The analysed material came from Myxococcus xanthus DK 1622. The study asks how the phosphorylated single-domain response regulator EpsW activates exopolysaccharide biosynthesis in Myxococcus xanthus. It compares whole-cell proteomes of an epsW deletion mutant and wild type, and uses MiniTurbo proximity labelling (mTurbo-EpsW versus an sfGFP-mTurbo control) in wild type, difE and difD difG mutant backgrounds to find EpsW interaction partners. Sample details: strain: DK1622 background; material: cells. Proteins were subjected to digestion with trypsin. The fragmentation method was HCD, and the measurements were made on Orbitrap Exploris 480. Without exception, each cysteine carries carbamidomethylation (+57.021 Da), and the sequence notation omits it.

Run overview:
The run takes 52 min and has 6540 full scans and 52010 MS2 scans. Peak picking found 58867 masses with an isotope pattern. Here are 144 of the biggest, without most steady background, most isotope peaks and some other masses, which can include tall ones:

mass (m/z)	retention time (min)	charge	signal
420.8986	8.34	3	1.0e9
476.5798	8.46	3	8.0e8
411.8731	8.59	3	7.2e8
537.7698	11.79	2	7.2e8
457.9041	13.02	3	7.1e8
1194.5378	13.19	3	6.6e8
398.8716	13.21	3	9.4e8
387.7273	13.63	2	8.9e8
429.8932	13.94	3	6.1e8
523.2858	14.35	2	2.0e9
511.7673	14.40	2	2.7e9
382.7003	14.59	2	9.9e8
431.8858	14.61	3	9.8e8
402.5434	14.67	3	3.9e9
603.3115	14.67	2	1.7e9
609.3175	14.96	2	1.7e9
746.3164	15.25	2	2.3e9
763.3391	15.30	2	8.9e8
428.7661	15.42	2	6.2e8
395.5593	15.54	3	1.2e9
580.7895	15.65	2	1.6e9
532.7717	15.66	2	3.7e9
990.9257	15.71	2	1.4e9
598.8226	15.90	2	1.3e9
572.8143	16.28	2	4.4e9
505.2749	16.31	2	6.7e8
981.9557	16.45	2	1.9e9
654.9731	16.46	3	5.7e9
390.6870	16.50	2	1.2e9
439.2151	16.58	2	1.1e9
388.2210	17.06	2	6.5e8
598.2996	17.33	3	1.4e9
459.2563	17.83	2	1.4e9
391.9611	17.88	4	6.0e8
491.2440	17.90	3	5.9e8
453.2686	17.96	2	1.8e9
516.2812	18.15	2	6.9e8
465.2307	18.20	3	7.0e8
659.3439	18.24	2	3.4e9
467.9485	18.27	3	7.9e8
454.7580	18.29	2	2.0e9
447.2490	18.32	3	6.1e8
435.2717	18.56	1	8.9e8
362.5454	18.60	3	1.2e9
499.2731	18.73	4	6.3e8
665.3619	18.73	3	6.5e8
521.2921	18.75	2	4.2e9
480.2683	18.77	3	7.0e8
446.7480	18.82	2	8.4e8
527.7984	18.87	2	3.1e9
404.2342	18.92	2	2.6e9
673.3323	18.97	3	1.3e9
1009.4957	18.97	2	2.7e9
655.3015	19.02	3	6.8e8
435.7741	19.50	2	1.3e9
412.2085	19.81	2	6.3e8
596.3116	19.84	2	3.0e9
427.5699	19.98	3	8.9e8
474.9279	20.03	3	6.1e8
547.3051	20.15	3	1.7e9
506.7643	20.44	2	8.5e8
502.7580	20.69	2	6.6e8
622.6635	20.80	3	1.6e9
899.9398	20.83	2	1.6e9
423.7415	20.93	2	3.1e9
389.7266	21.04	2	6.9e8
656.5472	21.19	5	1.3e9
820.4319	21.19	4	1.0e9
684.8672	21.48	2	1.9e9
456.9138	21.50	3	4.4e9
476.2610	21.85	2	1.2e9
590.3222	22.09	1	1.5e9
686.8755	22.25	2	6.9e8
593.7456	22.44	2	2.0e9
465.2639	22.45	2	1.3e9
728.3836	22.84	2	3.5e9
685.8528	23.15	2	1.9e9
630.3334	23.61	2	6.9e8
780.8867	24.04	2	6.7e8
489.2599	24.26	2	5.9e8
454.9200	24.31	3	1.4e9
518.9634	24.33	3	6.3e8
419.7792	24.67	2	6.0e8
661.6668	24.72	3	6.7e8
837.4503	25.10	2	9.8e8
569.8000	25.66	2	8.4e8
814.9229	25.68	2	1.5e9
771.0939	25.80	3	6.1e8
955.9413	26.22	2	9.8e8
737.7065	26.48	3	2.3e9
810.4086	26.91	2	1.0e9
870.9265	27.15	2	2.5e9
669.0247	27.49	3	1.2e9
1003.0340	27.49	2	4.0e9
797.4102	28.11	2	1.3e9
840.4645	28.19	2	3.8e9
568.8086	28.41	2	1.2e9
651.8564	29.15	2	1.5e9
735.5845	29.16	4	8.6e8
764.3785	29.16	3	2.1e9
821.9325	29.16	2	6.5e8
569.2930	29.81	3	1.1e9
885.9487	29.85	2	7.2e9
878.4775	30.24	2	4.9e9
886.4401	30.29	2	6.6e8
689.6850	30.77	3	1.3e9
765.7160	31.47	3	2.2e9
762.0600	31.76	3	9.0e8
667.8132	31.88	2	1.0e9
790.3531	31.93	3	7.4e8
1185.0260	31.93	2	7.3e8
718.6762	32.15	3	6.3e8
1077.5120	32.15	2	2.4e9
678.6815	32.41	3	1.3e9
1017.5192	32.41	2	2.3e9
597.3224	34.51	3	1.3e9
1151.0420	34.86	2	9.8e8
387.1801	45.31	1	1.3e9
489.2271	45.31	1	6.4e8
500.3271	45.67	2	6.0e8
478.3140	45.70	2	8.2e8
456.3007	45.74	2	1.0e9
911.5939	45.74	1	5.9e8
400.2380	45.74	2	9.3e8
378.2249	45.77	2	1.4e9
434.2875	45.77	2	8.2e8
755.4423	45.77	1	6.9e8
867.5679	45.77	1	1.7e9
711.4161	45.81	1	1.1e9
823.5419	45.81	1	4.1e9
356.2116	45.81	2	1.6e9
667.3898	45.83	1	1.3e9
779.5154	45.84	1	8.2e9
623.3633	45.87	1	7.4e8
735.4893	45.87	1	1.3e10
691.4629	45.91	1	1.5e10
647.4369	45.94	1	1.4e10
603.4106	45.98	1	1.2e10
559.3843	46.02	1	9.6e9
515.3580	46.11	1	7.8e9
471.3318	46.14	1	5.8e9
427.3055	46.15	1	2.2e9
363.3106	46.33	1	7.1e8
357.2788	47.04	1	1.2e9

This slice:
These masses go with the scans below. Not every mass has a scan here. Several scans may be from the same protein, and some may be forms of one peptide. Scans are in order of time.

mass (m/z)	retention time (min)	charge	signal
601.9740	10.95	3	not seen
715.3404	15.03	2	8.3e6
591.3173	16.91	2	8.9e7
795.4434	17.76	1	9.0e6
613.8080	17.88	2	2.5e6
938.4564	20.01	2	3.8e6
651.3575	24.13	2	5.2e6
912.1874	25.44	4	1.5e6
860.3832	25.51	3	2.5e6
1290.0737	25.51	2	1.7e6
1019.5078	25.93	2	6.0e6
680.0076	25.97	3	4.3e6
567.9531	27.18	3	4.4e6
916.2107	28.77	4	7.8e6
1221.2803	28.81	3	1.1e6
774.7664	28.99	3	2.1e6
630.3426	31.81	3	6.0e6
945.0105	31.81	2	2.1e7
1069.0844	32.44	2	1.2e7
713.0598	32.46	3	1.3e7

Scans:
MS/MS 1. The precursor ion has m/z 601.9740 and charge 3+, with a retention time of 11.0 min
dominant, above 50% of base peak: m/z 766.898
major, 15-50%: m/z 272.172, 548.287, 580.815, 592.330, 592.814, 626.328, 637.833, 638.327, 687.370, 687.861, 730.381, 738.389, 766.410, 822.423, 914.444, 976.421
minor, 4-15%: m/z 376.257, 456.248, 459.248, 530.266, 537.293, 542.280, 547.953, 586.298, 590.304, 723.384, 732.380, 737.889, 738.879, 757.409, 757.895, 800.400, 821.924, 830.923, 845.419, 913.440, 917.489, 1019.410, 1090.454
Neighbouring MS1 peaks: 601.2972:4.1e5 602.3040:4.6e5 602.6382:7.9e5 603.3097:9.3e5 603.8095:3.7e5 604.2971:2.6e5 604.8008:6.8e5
Peptide: GSQGTVNSRPPPPGAEPR [0.99]
From: Serine/threonine protein kinase (MXAN_6570, Q1CY31)
Marked peaks: y2 = 272.172 | y6 = 626.328 | y7 = 723.384 | y9 = 917.489 | y9++ = 459.248 | y10++ = 537.293 | y11++ = 580.815 | y12++ = 637.833 | y13++ = 687.370 | y14++ = 737.889 | y15++ = 766.410 | b6 = 530.266 | b13++ = 638.327 | y15-H2O++ = 757.409 | y15-NH3++ = 757.895 | y16-NH3++ = 821.924 | y14++ isotope = 738.389 | y16-NH3++ isotope = 822.423

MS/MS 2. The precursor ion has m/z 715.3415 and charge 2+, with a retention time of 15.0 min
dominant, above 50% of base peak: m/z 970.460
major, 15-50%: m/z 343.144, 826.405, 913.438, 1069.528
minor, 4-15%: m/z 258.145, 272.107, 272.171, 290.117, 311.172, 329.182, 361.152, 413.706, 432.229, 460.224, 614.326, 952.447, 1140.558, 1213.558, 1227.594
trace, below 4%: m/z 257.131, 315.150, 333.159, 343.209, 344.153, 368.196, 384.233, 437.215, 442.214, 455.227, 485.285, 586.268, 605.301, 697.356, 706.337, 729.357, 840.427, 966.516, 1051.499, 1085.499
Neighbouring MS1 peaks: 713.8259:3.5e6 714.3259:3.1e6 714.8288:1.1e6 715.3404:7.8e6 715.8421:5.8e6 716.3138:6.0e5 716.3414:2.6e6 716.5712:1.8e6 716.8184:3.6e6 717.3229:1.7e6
Peptide: AMSAVGSPDEAAAPR [0.99]
From: Serine/threonine protein kinase (MXAN_6570, Q1CY31)
Marked peaks: y2 = 272.171 | y3 = 343.209 | y5 = 485.285 | y6 = 614.326 | y7 = 729.357 | y8 = 826.405 | y8++ = 413.706 | y9 = 913.438 | y10 = 970.460 | y11 = 1069.528 | y12 = 1140.558 | y13 = 1227.594 | b3 = 290.117 | b4 = 361.152 | b5 = 460.224 | y10-H2O = 952.447 | y13-H2O++ = 605.301 | b3-H2O = 272.107 | b4-H2O = 343.144 | b5-H2O = 442.214 | b7-H2O = 586.268 | a4 = 333.159 | a5 = 432.229 | precursor-H2O++ = 706.337 | int SAV = 258.145 | int AAAP = 311.172

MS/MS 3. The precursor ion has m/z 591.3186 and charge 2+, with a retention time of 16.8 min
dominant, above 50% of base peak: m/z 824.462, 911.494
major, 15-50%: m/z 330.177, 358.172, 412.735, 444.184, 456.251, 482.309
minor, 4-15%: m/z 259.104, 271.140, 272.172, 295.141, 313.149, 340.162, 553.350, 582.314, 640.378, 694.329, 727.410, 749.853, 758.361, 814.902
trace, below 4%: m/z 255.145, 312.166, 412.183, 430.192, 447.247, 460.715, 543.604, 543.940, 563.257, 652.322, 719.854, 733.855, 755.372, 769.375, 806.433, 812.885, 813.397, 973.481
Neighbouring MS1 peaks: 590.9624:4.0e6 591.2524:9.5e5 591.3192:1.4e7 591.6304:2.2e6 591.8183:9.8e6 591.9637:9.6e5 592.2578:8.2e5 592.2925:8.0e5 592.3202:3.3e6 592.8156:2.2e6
Peptide: GGGVSPSSAPIPR [0.99]
From: Serine/threonine protein kinase (MXAN_6570, Q1CY31)
Marked peaks: y2 = 272.172 | y4 = 482.309 | y5 = 553.350 | y6 = 640.378 | y7 = 727.410 | y8 = 824.462 | y8++ = 412.735 | y9 = 911.494 | y9++ = 456.251 | b4 = 271.140 | b5 = 358.172 | y2-NH3 = 255.145 | y9-H2O++ = 447.247 | b5-H2O = 340.162 | a5 = 330.177 | precursor-H2O++ = 582.314

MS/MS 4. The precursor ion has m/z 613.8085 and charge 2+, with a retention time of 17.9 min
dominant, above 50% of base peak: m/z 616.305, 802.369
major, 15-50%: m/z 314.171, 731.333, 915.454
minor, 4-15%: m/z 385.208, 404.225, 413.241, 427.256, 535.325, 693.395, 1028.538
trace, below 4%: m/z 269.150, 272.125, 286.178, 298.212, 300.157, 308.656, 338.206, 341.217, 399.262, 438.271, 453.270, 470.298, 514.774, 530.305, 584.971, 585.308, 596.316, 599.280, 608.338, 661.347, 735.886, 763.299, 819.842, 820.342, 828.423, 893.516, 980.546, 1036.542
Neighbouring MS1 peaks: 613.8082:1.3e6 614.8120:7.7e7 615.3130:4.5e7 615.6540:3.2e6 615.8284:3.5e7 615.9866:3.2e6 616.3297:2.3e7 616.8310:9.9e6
Peptide: DMSSLGTPPPPK [0.90]
From: Serine/threonine protein kinase (MXAN_6570, Q1CY31)
Marked peaks: y3 = 341.217 | y4 = 438.271 | y5 = 535.325 | y7 = 693.395 | y9 = 893.516 | y10 = 980.546

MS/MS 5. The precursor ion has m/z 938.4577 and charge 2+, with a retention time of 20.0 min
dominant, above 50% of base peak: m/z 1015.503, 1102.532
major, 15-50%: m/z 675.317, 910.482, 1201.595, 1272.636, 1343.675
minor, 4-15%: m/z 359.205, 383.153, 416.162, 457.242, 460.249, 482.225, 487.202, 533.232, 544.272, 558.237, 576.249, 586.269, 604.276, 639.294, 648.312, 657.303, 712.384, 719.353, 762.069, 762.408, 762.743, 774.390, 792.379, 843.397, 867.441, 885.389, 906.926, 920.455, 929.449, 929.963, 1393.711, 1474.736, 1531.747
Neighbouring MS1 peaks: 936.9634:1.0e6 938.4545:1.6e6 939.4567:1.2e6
Peptide: VSSAGMAAVSPAQAGMTPSR [0.99]
From: Serine/threonine protein kinase (MXAN_6570, Q1CY31)
Marked peaks: y3 = 359.205 | y4 = 460.249 | y6 = 648.312 | y7 = 719.353 | y10 = 1015.503 | y11 = 1102.532 | y12 = 1201.595 | y13 = 1272.636 | y14 = 1343.675 | y15 = 1474.736 | y16 = 1531.747 | b6 = 533.232 | b7 = 604.276 | b8 = 675.317 | b9 = 774.390 | b7-H2O = 586.269 | b8-H2O = 657.303 | b10-H2O = 843.397 | precursor-H2O++ = 929.449

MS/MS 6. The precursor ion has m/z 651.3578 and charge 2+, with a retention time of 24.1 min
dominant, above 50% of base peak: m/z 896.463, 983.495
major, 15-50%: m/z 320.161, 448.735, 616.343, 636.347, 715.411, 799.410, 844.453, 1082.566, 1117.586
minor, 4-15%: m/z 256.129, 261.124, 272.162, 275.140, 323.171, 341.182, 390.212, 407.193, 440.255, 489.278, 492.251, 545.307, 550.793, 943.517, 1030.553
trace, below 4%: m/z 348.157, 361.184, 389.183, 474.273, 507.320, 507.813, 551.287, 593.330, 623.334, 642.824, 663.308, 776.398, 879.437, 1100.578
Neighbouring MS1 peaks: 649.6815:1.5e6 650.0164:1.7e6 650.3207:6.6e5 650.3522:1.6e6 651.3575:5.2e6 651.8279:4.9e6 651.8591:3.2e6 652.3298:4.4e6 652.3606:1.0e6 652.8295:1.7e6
Peptide: AISSVEVAALDAR [0.99]
From: Serine/threonine protein kinase (MXAN_6570, Q1CY31)
Marked peaks: y3 = 361.184 | y4 = 474.273 | y5 = 545.307 | y6 = 616.343 | y7 = 715.411 | y8 = 844.453 | y9 = 943.517 | y10 = 1030.553 | y11 = 1117.586 | b3 = 272.162 | b4-H2O = 341.182 | b5-H2O = 440.255
Probable second peptide in the scan: GYVSPYFVTNR [z=2] - b3 = 320.161 | y3 = 390.212 | b4 = 407.193 | y4 = 489.278 | y5 = 636.347 | y6 = 799.410 | y7 = 896.463 | y8 = 983.495 | y9 = 1082.566

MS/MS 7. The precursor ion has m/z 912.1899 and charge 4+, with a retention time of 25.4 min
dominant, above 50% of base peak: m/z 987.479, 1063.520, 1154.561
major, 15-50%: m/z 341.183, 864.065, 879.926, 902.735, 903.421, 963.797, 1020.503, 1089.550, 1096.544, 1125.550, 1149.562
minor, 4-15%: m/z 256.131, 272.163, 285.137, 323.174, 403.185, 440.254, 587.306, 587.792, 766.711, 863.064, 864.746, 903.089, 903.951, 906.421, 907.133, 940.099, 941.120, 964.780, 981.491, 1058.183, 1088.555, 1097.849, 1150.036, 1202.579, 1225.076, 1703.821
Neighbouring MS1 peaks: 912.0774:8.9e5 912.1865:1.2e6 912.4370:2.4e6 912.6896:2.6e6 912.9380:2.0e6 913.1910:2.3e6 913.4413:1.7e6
Peptide: AISSVEVAALDARDEASSDPVSSVDMSSEGGTPPRR [0.90]
From: Serine/threonine protein kinase (MXAN_6570, Q1CY31)
Marked peaks: y11++ = 587.792 | y17++ = 879.926 | y25+++ = 864.065 | y27+++ = 940.099 | y28+++ = 963.797 | y29+++ = 987.479 | y30+++ = 1020.503 | y31+++ = 1063.520 | y32+++ = 1096.544 | y33+++ = 1125.550 | y34+++ = 1154.561 | b3 = 272.163 | b6 = 587.306 | b4-H2O = 341.183 | b5-H2O = 440.254 | int GTP = 256.131 | int SSVE = 403.185

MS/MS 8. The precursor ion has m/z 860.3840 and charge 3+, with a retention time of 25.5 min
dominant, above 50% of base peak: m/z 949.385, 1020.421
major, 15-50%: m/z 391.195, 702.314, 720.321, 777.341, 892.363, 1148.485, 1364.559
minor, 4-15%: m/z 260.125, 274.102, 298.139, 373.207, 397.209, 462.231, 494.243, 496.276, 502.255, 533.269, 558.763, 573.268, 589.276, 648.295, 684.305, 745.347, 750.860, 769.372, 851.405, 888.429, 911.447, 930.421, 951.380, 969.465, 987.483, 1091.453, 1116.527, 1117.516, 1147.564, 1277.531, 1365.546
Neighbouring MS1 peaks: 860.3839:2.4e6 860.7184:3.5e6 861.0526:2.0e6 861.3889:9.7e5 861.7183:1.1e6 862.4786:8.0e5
Peptide: TSALESMPAVEVSEGAAGDEDAASER [0.99]
From: Serine/threonine protein kinase (MXAN_6570, Q1CY31)
Marked peaks: y3 = 391.195 | y4 = 462.231 | y5 = 533.269 | y6 = 648.295 | y7 = 777.341 | y8 = 892.363 | y9 = 949.385 | y10 = 1020.421 | y11 = 1091.453 | y12 = 1148.485 | y13 = 1277.531 | y14 = 1364.559 | y19++ = 930.421 | b3 = 260.125 | b4 = 373.207 | b5 = 502.255 | b6 = 589.276 | b7 = 720.321 | b10 = 987.483 | b11 = 1116.527 | b7-H2O = 702.314 | b10-H2O = 969.465 | int SEG = 274.102 | int PAVE = 397.209 | int PAVEV = 496.276

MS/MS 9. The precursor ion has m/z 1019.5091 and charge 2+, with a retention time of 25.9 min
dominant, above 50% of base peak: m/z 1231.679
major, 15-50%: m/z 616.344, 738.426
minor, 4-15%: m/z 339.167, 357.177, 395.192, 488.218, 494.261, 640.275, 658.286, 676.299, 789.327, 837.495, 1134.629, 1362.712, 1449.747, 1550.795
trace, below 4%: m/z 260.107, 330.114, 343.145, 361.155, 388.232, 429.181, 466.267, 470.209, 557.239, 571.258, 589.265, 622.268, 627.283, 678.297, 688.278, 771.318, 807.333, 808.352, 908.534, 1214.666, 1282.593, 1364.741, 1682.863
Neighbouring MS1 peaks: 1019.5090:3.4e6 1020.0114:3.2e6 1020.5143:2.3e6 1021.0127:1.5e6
Peptide: EVQMTSMPPEAVPPGVAAAR [0.99]
From: Serine/threonine protein kinase (MXAN_6570, Q1CY31)
Marked peaks: y4 = 388.232 | y8 = 738.426 | y9 = 837.495 | y10 = 908.534 | y12 = 1134.629 | y13 = 1231.679 | y13++ = 616.344 | y14 = 1362.712 | y15 = 1449.747 | y16 = 1550.795 | b3 = 357.177 | b4 = 488.218 | b5 = 589.265 | b6 = 676.299 | b7 = 807.333 | b3-H2O = 339.167 | b4-H2O = 470.209 | b5-H2O = 571.258 | b6-H2O = 658.286 | b7-H2O = 789.327 | b12-H2O = 1282.593 | int QM = 260.107 | int QMT-H2O = 343.145 | int QMT = 361.155 | int PPEA = 395.192 | int PPEAV = 494.261

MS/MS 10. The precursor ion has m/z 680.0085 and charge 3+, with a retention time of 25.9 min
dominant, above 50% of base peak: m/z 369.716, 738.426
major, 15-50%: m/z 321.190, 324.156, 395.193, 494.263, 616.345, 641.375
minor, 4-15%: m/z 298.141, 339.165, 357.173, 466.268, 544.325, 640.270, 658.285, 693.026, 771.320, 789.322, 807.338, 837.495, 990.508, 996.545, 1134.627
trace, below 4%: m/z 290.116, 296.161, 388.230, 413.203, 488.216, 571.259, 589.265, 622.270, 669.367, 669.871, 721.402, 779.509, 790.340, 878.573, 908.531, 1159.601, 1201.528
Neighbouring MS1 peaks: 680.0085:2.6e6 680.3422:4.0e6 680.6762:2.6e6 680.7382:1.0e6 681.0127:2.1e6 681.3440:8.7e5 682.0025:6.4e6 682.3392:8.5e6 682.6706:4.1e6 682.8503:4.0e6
The same neutral mass as scan 9, at another charge and at about the same time. Shared peaks include scan 9's b5, b7, y4, y8, y9, y10, y12 and y13++.
Peptide: EVQMTSMPPEAVPPGVAAAR [0.98]
From: Serine/threonine protein kinase (MXAN_6570, Q1CY31)
Marked peaks: y4 = 388.230 | y6 = 544.325 | y7 = 641.375 | y7++ = 321.190 | y8 = 738.426 | y8++ = 369.716 | y9 = 837.495 | y10 = 908.531 | y12 = 1134.627 | y13++ = 616.345 | b3 = 357.173 | b4 = 488.216 | b5 = 589.265 | b7 = 807.338 | b11 = 1201.528 | y8-NH3 = 721.402 | b3-H2O = 339.165 | b5-H2O = 571.259 | b6-H2O = 658.285 | b7-H2O = 789.322 | int PEA = 298.141 | int PPE = 324.156 | int PPEA = 395.193 | int PPEAV = 494.263

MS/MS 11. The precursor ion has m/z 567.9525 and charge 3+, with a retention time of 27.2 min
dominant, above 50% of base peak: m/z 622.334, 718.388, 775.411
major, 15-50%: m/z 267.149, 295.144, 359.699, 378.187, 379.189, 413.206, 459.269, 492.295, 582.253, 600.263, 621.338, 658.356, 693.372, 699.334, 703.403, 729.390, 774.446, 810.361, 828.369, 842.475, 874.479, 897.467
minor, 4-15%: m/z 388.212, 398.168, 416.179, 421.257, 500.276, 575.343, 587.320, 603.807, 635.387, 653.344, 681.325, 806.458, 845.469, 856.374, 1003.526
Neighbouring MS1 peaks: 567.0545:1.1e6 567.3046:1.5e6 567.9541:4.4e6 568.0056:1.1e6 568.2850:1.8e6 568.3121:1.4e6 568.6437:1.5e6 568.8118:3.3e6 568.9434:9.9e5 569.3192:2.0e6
Peptide: QDTAPSVEVGPEAFVR [0.99]
From: Serine/threonine protein kinase (MXAN_6570, Q1CY31)
Marked peaks: y3 = 421.257 | y4 = 492.295 | y5 = 621.338 | y6 = 718.388 | y6++ = 359.699 | y7 = 775.411 | y7++ = 388.212 | y8 = 874.479 | y9 = 1003.526 | b4 = 416.179 | b6 = 600.263 | b7 = 699.334 | b8 = 828.369 | b4-H2O = 398.168 | b6-H2O = 582.253 | b7-H2O = 681.325 | b8-H2O = 810.361 | int PSVE = 413.206
Probable second peptide in the scan: FFLAASPEVR [z=2] - b2 = 295.144 | y5 = 587.320 | y6 = 658.356 | y7 = 729.390 | y8 = 842.475

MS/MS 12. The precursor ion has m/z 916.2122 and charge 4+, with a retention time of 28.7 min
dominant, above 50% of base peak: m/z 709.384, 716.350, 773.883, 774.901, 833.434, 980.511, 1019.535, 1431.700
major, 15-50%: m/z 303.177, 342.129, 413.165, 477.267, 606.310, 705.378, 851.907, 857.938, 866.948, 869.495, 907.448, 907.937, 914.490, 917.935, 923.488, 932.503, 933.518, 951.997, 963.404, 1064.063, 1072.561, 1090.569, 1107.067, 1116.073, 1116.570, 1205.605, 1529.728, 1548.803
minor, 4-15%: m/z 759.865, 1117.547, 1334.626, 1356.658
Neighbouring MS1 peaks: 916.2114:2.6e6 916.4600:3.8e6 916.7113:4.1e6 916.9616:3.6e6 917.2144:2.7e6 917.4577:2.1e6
Peptide: ALLPSHMRPTELAMPSLGGPSSPEDASVQVESTAAK [0.90]
From: Serine/threonine protein kinase (MXAN_6570, Q1CY31)
Marked peaks: y5 = 477.267 | y6 = 606.310 | y7 = 705.378 | y8 = 833.434 | y9 = 932.503 | y10 = 1019.535 | y11 = 1090.569 | y12 = 1205.605 | y13 = 1334.626 | y14 = 1431.700 | y14++ = 716.350 | y15++ = 759.865 | y17++ = 851.907 | b13++ = 709.384 | b14 = 1548.803 | b14++ = 774.901 | b16++ = 866.948 | b17++ = 923.488 | b18++ = 951.997 | b19++ = 980.511 | b21++ = 1072.561 | b22++ = 1116.073 | y9-H2O = 914.490 | b16-H2O++ = 857.938 | b22-H2O++ = 1107.067 | b27-H2O++ = 1356.658 | int PED = 342.129 | int PEDA = 413.165 | b22++ isotope = 1116.570

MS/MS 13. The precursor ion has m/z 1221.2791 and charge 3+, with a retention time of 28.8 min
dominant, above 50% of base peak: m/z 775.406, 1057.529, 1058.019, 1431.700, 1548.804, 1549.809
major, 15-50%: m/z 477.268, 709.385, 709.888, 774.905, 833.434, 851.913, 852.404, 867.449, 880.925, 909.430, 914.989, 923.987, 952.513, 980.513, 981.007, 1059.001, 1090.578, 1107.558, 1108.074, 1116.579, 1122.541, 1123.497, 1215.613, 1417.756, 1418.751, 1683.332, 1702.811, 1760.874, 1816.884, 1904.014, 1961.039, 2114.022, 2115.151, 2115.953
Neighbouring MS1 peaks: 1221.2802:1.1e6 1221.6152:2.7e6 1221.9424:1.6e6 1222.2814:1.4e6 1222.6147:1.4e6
The same neutral mass as scan 12, at another charge and at about the same time. The peaks in common include that scan's b14, b14++, b19++, y5, y8, y11, y14 and y17++.
Peptide: ALLPSHMRPTELAMPSLGGPSSPEDASVQVESTAAK [0.60]; else anything else [0.40]
From: Serine/threonine protein kinase (MXAN_6570, Q1CY31), if the peptide is right
Marked peaks: y5 = 477.268 | y8 = 833.434 | y11 = 1090.578 | y14 = 1431.700 | y17 = 1702.811 | y17++ = 851.913 | y19 = 1816.884 | y22 = 2114.022 | y22++ = 1057.529 | b13 = 1417.756 | b13++ = 709.385 | b14 = 1548.804 | b14++ = 774.905 | b19++ = 980.513 | b17-NH3++ = 914.989 | b22-NH3++ = 1107.558 | precursor-NH3+++ = 1215.613 | b13++ isotope = 709.888 | b14++ isotope = 775.406 | b19++ isotope = 981.007 | b13 isotope = 1418.751 | b14 isotope = 1549.809

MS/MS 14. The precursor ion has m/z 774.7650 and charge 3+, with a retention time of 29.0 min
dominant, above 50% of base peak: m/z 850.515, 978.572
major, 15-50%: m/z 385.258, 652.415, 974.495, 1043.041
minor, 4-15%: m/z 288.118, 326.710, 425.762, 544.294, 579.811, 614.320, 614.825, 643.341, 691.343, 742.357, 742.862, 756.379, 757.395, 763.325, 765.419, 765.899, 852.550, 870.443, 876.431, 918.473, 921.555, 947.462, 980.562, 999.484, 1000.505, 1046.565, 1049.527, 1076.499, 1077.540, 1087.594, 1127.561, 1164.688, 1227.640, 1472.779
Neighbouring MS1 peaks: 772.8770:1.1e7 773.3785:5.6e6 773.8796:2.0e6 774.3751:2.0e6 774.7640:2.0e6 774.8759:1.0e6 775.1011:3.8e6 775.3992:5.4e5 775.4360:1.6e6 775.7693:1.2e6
Peptide: GKAFEASPSVIASVGAPTPAVPLR [0.90]
From: Serine/threonine protein kinase (MXAN_6570, Q1CY31)
Marked peaks: y3 = 385.258 | y6 = 652.415 | y6++ = 326.710 | y8 = 850.515 | y8++ = 425.762 | y9 = 921.555 | y10 = 978.572 | y12 = 1164.688 | b7 = 691.343 | b10 = 974.495 | b11++ = 544.294 | b12++ = 579.811 | b16 = 1472.779 | b13-H2O = 1227.640 | b13-H2O++ = 614.320 | int EAS = 288.118 | b13-H2O++ isotope = 614.825

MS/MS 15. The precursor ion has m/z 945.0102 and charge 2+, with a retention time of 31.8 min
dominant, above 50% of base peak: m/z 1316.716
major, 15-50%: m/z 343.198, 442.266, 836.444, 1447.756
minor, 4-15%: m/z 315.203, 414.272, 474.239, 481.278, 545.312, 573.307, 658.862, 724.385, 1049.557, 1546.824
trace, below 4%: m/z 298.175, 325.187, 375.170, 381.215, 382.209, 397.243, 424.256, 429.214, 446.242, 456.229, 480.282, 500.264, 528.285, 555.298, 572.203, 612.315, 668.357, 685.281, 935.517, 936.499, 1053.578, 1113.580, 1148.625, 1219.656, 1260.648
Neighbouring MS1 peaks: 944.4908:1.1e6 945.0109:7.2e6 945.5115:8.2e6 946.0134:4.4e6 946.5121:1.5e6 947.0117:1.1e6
Peptide: SGVVVMPAVNVPAPAPMPR [0.99]
From: Serine/threonine protein kinase (MXAN_6570, Q1CY31)
Marked peaks: y4 = 500.264 | y6 = 668.357 | y8 = 836.444 | y9 = 935.517 | y10 = 1049.557 | y11 = 1148.625 | y12 = 1219.656 | y13 = 1316.716 | y13++ = 658.862 | y14 = 1447.756 | y14++ = 724.385 | y15 = 1546.824 | b4 = 343.198 | b5 = 442.266 | b6 = 573.307 | b11 = 1053.578 | b4-H2O = 325.187 | b5-H2O = 424.256 | b6-H2O = 555.298 | a4 = 315.203 | a5 = 414.272 | a6 = 545.312 | precursor-NH3++ = 936.499 | int PAVN = 382.209 | int PAVNV = 481.278

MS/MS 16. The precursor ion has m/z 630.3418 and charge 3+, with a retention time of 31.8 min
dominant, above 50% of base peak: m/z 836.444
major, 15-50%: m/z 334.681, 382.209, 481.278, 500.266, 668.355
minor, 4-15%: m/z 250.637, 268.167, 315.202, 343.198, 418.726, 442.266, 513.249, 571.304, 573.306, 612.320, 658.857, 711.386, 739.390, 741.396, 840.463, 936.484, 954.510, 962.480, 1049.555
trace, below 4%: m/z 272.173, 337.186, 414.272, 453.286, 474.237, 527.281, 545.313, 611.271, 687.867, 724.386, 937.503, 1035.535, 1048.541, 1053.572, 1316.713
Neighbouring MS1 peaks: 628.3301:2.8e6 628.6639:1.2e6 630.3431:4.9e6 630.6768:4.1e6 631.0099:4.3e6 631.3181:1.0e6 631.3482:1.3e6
Same neutral mass as scan 15, in a different charge state and at about the same time. Shared peaks include that scan's b11, y4, y6, y8, y10, y13, y13++ and y14++.
Peptide: SGVVVMPAVNVPAPAPMPR [0.99]
From: Serine/threonine protein kinase (MXAN_6570, Q1CY31)
Marked peaks: y2 = 272.173 | y4 = 500.266 | y4++ = 250.637 | y5 = 571.304 | y6 = 668.355 | y6++ = 334.681 | y7 = 739.390 | y8 = 836.444 | y8++ = 418.726 | y10 = 1049.555 | y13 = 1316.713 | y13++ = 658.857 | y14++ = 724.386 | b4 = 343.198 | b5 = 442.266 | b6 = 573.306 | b8 = 741.396 | b9 = 840.463 | b10 = 954.510 | b11 = 1053.572 | a4 = 315.202 | a5 = 414.272 | a6 = 545.313 | int PAV = 268.167 | int PAPA = 337.186 | int PAVN = 382.209 | int PAVNV = 481.278

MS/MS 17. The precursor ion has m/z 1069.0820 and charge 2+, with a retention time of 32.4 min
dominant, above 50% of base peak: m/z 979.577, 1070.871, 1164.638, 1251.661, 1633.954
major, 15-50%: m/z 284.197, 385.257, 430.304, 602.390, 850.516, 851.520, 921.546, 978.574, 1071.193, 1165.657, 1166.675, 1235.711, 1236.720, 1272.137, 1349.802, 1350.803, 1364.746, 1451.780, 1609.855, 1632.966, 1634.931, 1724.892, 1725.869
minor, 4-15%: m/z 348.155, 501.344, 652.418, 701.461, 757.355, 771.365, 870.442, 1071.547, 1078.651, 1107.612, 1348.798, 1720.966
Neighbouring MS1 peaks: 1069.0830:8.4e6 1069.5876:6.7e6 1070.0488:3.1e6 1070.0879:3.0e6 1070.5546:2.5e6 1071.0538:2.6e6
Compared with scan 14, the neutral mass is about 185.12 Da lighter. Shared peaks include scan 14's y3, y6, y8, y9 and y10.
Peptide: AFEASPSVIASVGAPTPAVPLR [0.90]
From: Serine/threonine protein kinase (MXAN_6570, Q1CY31)
Marked peaks: y3 = 385.257 | y6 = 652.418 | y8 = 850.516 | y9 = 921.546 | y10 = 978.574 | y13 = 1235.711 | y14 = 1348.798 | b3 = 348.155 | b8-H2O = 771.365
Probable second peptide in the scan: VLAMDGTSISGGEGYVTAGLLK [z=2] - b3 = 284.197 | y4 = 430.304 | y5 = 501.344 | y6 = 602.390 | y7 = 701.461 | y11 = 1107.612 | y13 = 1251.661 | y14 = 1364.746 | y15 = 1451.780 | y17 = 1609.855

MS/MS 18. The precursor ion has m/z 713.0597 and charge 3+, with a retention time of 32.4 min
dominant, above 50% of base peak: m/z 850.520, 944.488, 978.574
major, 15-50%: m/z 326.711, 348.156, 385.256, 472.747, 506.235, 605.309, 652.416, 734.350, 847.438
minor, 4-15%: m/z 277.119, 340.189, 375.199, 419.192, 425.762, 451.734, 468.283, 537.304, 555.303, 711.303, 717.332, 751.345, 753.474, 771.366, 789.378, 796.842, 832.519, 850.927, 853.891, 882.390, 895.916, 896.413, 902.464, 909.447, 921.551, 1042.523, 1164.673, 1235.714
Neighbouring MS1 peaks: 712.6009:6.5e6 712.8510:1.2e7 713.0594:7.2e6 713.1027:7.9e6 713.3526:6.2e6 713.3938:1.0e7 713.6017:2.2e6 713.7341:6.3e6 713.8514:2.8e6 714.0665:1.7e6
The same neutral mass as scan 17, in a different charge state and at about the same time. Recurring here: scan 17's b3, y3, y6, y8, y9, y10 and y13.
Peptide: AFEASPSVIASVGAPTPAVPLR [0.99]
From: Serine/threonine protein kinase (MXAN_6570, Q1CY31)
Marked peaks: y3 = 385.256 | y6 = 652.416 | y6++ = 326.711 | y8 = 850.520 | y8++ = 425.762 | y9 = 921.551 | y10 = 978.574 | y12 = 1164.673 | y13 = 1235.714 | b3 = 348.156 | b4 = 419.192 | b8 = 789.378 | b9 = 902.464 | b8-H2O = 771.366 | b11-H2O = 1042.523 | int FE = 277.119 | int PSVIA = 468.283
Probable second peptide in the scan: VVPHAFEEPKYFEGCLPIEVMAER [z=4] - y3 = 375.199 | y5 = 605.309 | y6 = 734.350 | y7 = 847.438 | b8 = 909.447 | y8 = 944.488

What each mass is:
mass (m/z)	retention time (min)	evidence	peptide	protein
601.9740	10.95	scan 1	GSQGTVNSRPPPPGAEPR	Serine/threonine protein kinase (Q1CY31)
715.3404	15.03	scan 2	AMSAVGSPDEAAAPR	Serine/threonine protein kinase (Q1CY31)
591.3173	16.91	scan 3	GGGVSPSSAPIPR	Serine/threonine protein kinase (Q1CY31)
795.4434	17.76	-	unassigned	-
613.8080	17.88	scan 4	DMSSLGTPPPPK	Serine/threonine protein kinase (Q1CY31)
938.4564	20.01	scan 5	VSSAGMAAVSPAQAGMTPSR	Serine/threonine protein kinase (Q1CY31)
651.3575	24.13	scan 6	AISSVEVAALDAR	Serine/threonine protein kinase (Q1CY31)
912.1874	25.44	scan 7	AISSVEVAALDARDEASSDPVSSVDMSSEGGTPPRR	Serine/threonine protein kinase (Q1CY31)
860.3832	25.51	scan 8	TSALESMPAVEVSEGAAGDEDAASER	Serine/threonine protein kinase (Q1CY31)
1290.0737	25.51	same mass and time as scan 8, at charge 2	TSALESMPAVEVSEGAAGDEDAASER	Serine/threonine protein kinase (Q1CY31)
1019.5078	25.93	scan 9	EVQMTSMPPEAVPPGVAAAR	Serine/threonine protein kinase (Q1CY31)
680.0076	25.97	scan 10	EVQMTSMPPEAVPPGVAAAR	Serine/threonine protein kinase (Q1CY31)
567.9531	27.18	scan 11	QDTAPSVEVGPEAFVR	Serine/threonine protein kinase (Q1CY31)
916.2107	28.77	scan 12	ALLPSHMRPTELAMPSLGGPSSPEDASVQVESTAAK	Serine/threonine protein kinase (Q1CY31)
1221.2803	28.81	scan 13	ALLPSHMRPTELAMPSLGGPSSPEDASVQVESTAAK (uncertain)	Serine/threonine protein kinase (Q1CY31), if the peptide is right
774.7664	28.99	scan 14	GKAFEASPSVIASVGAPTPAVPLR	Serine/threonine protein kinase (Q1CY31)
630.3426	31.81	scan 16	SGVVVMPAVNVPAPAPMPR	Serine/threonine protein kinase (Q1CY31)
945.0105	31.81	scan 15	SGVVVMPAVNVPAPAPMPR	Serine/threonine protein kinase (Q1CY31)
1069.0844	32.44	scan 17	AFEASPSVIASVGAPTPAVPLR	Serine/threonine protein kinase (Q1CY31)
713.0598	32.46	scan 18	AFEASPSVIASVGAPTPAVPLR	Serine/threonine protein kinase (Q1CY31)

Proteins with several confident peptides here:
- Scans 1, 2, 3, 4, 5, 6, 7, 8, 9, 10, 11, 12, 14, 15, 16, 17 and 18: 14 peptides of Serine/threonine protein kinase (MXAN_6570, Q1CY31). These scans cover residues 443-471, 478-533, 539-580, 589-633, 679-693 and 713-780 of its 1243 residues. Scan 13 may belong here too.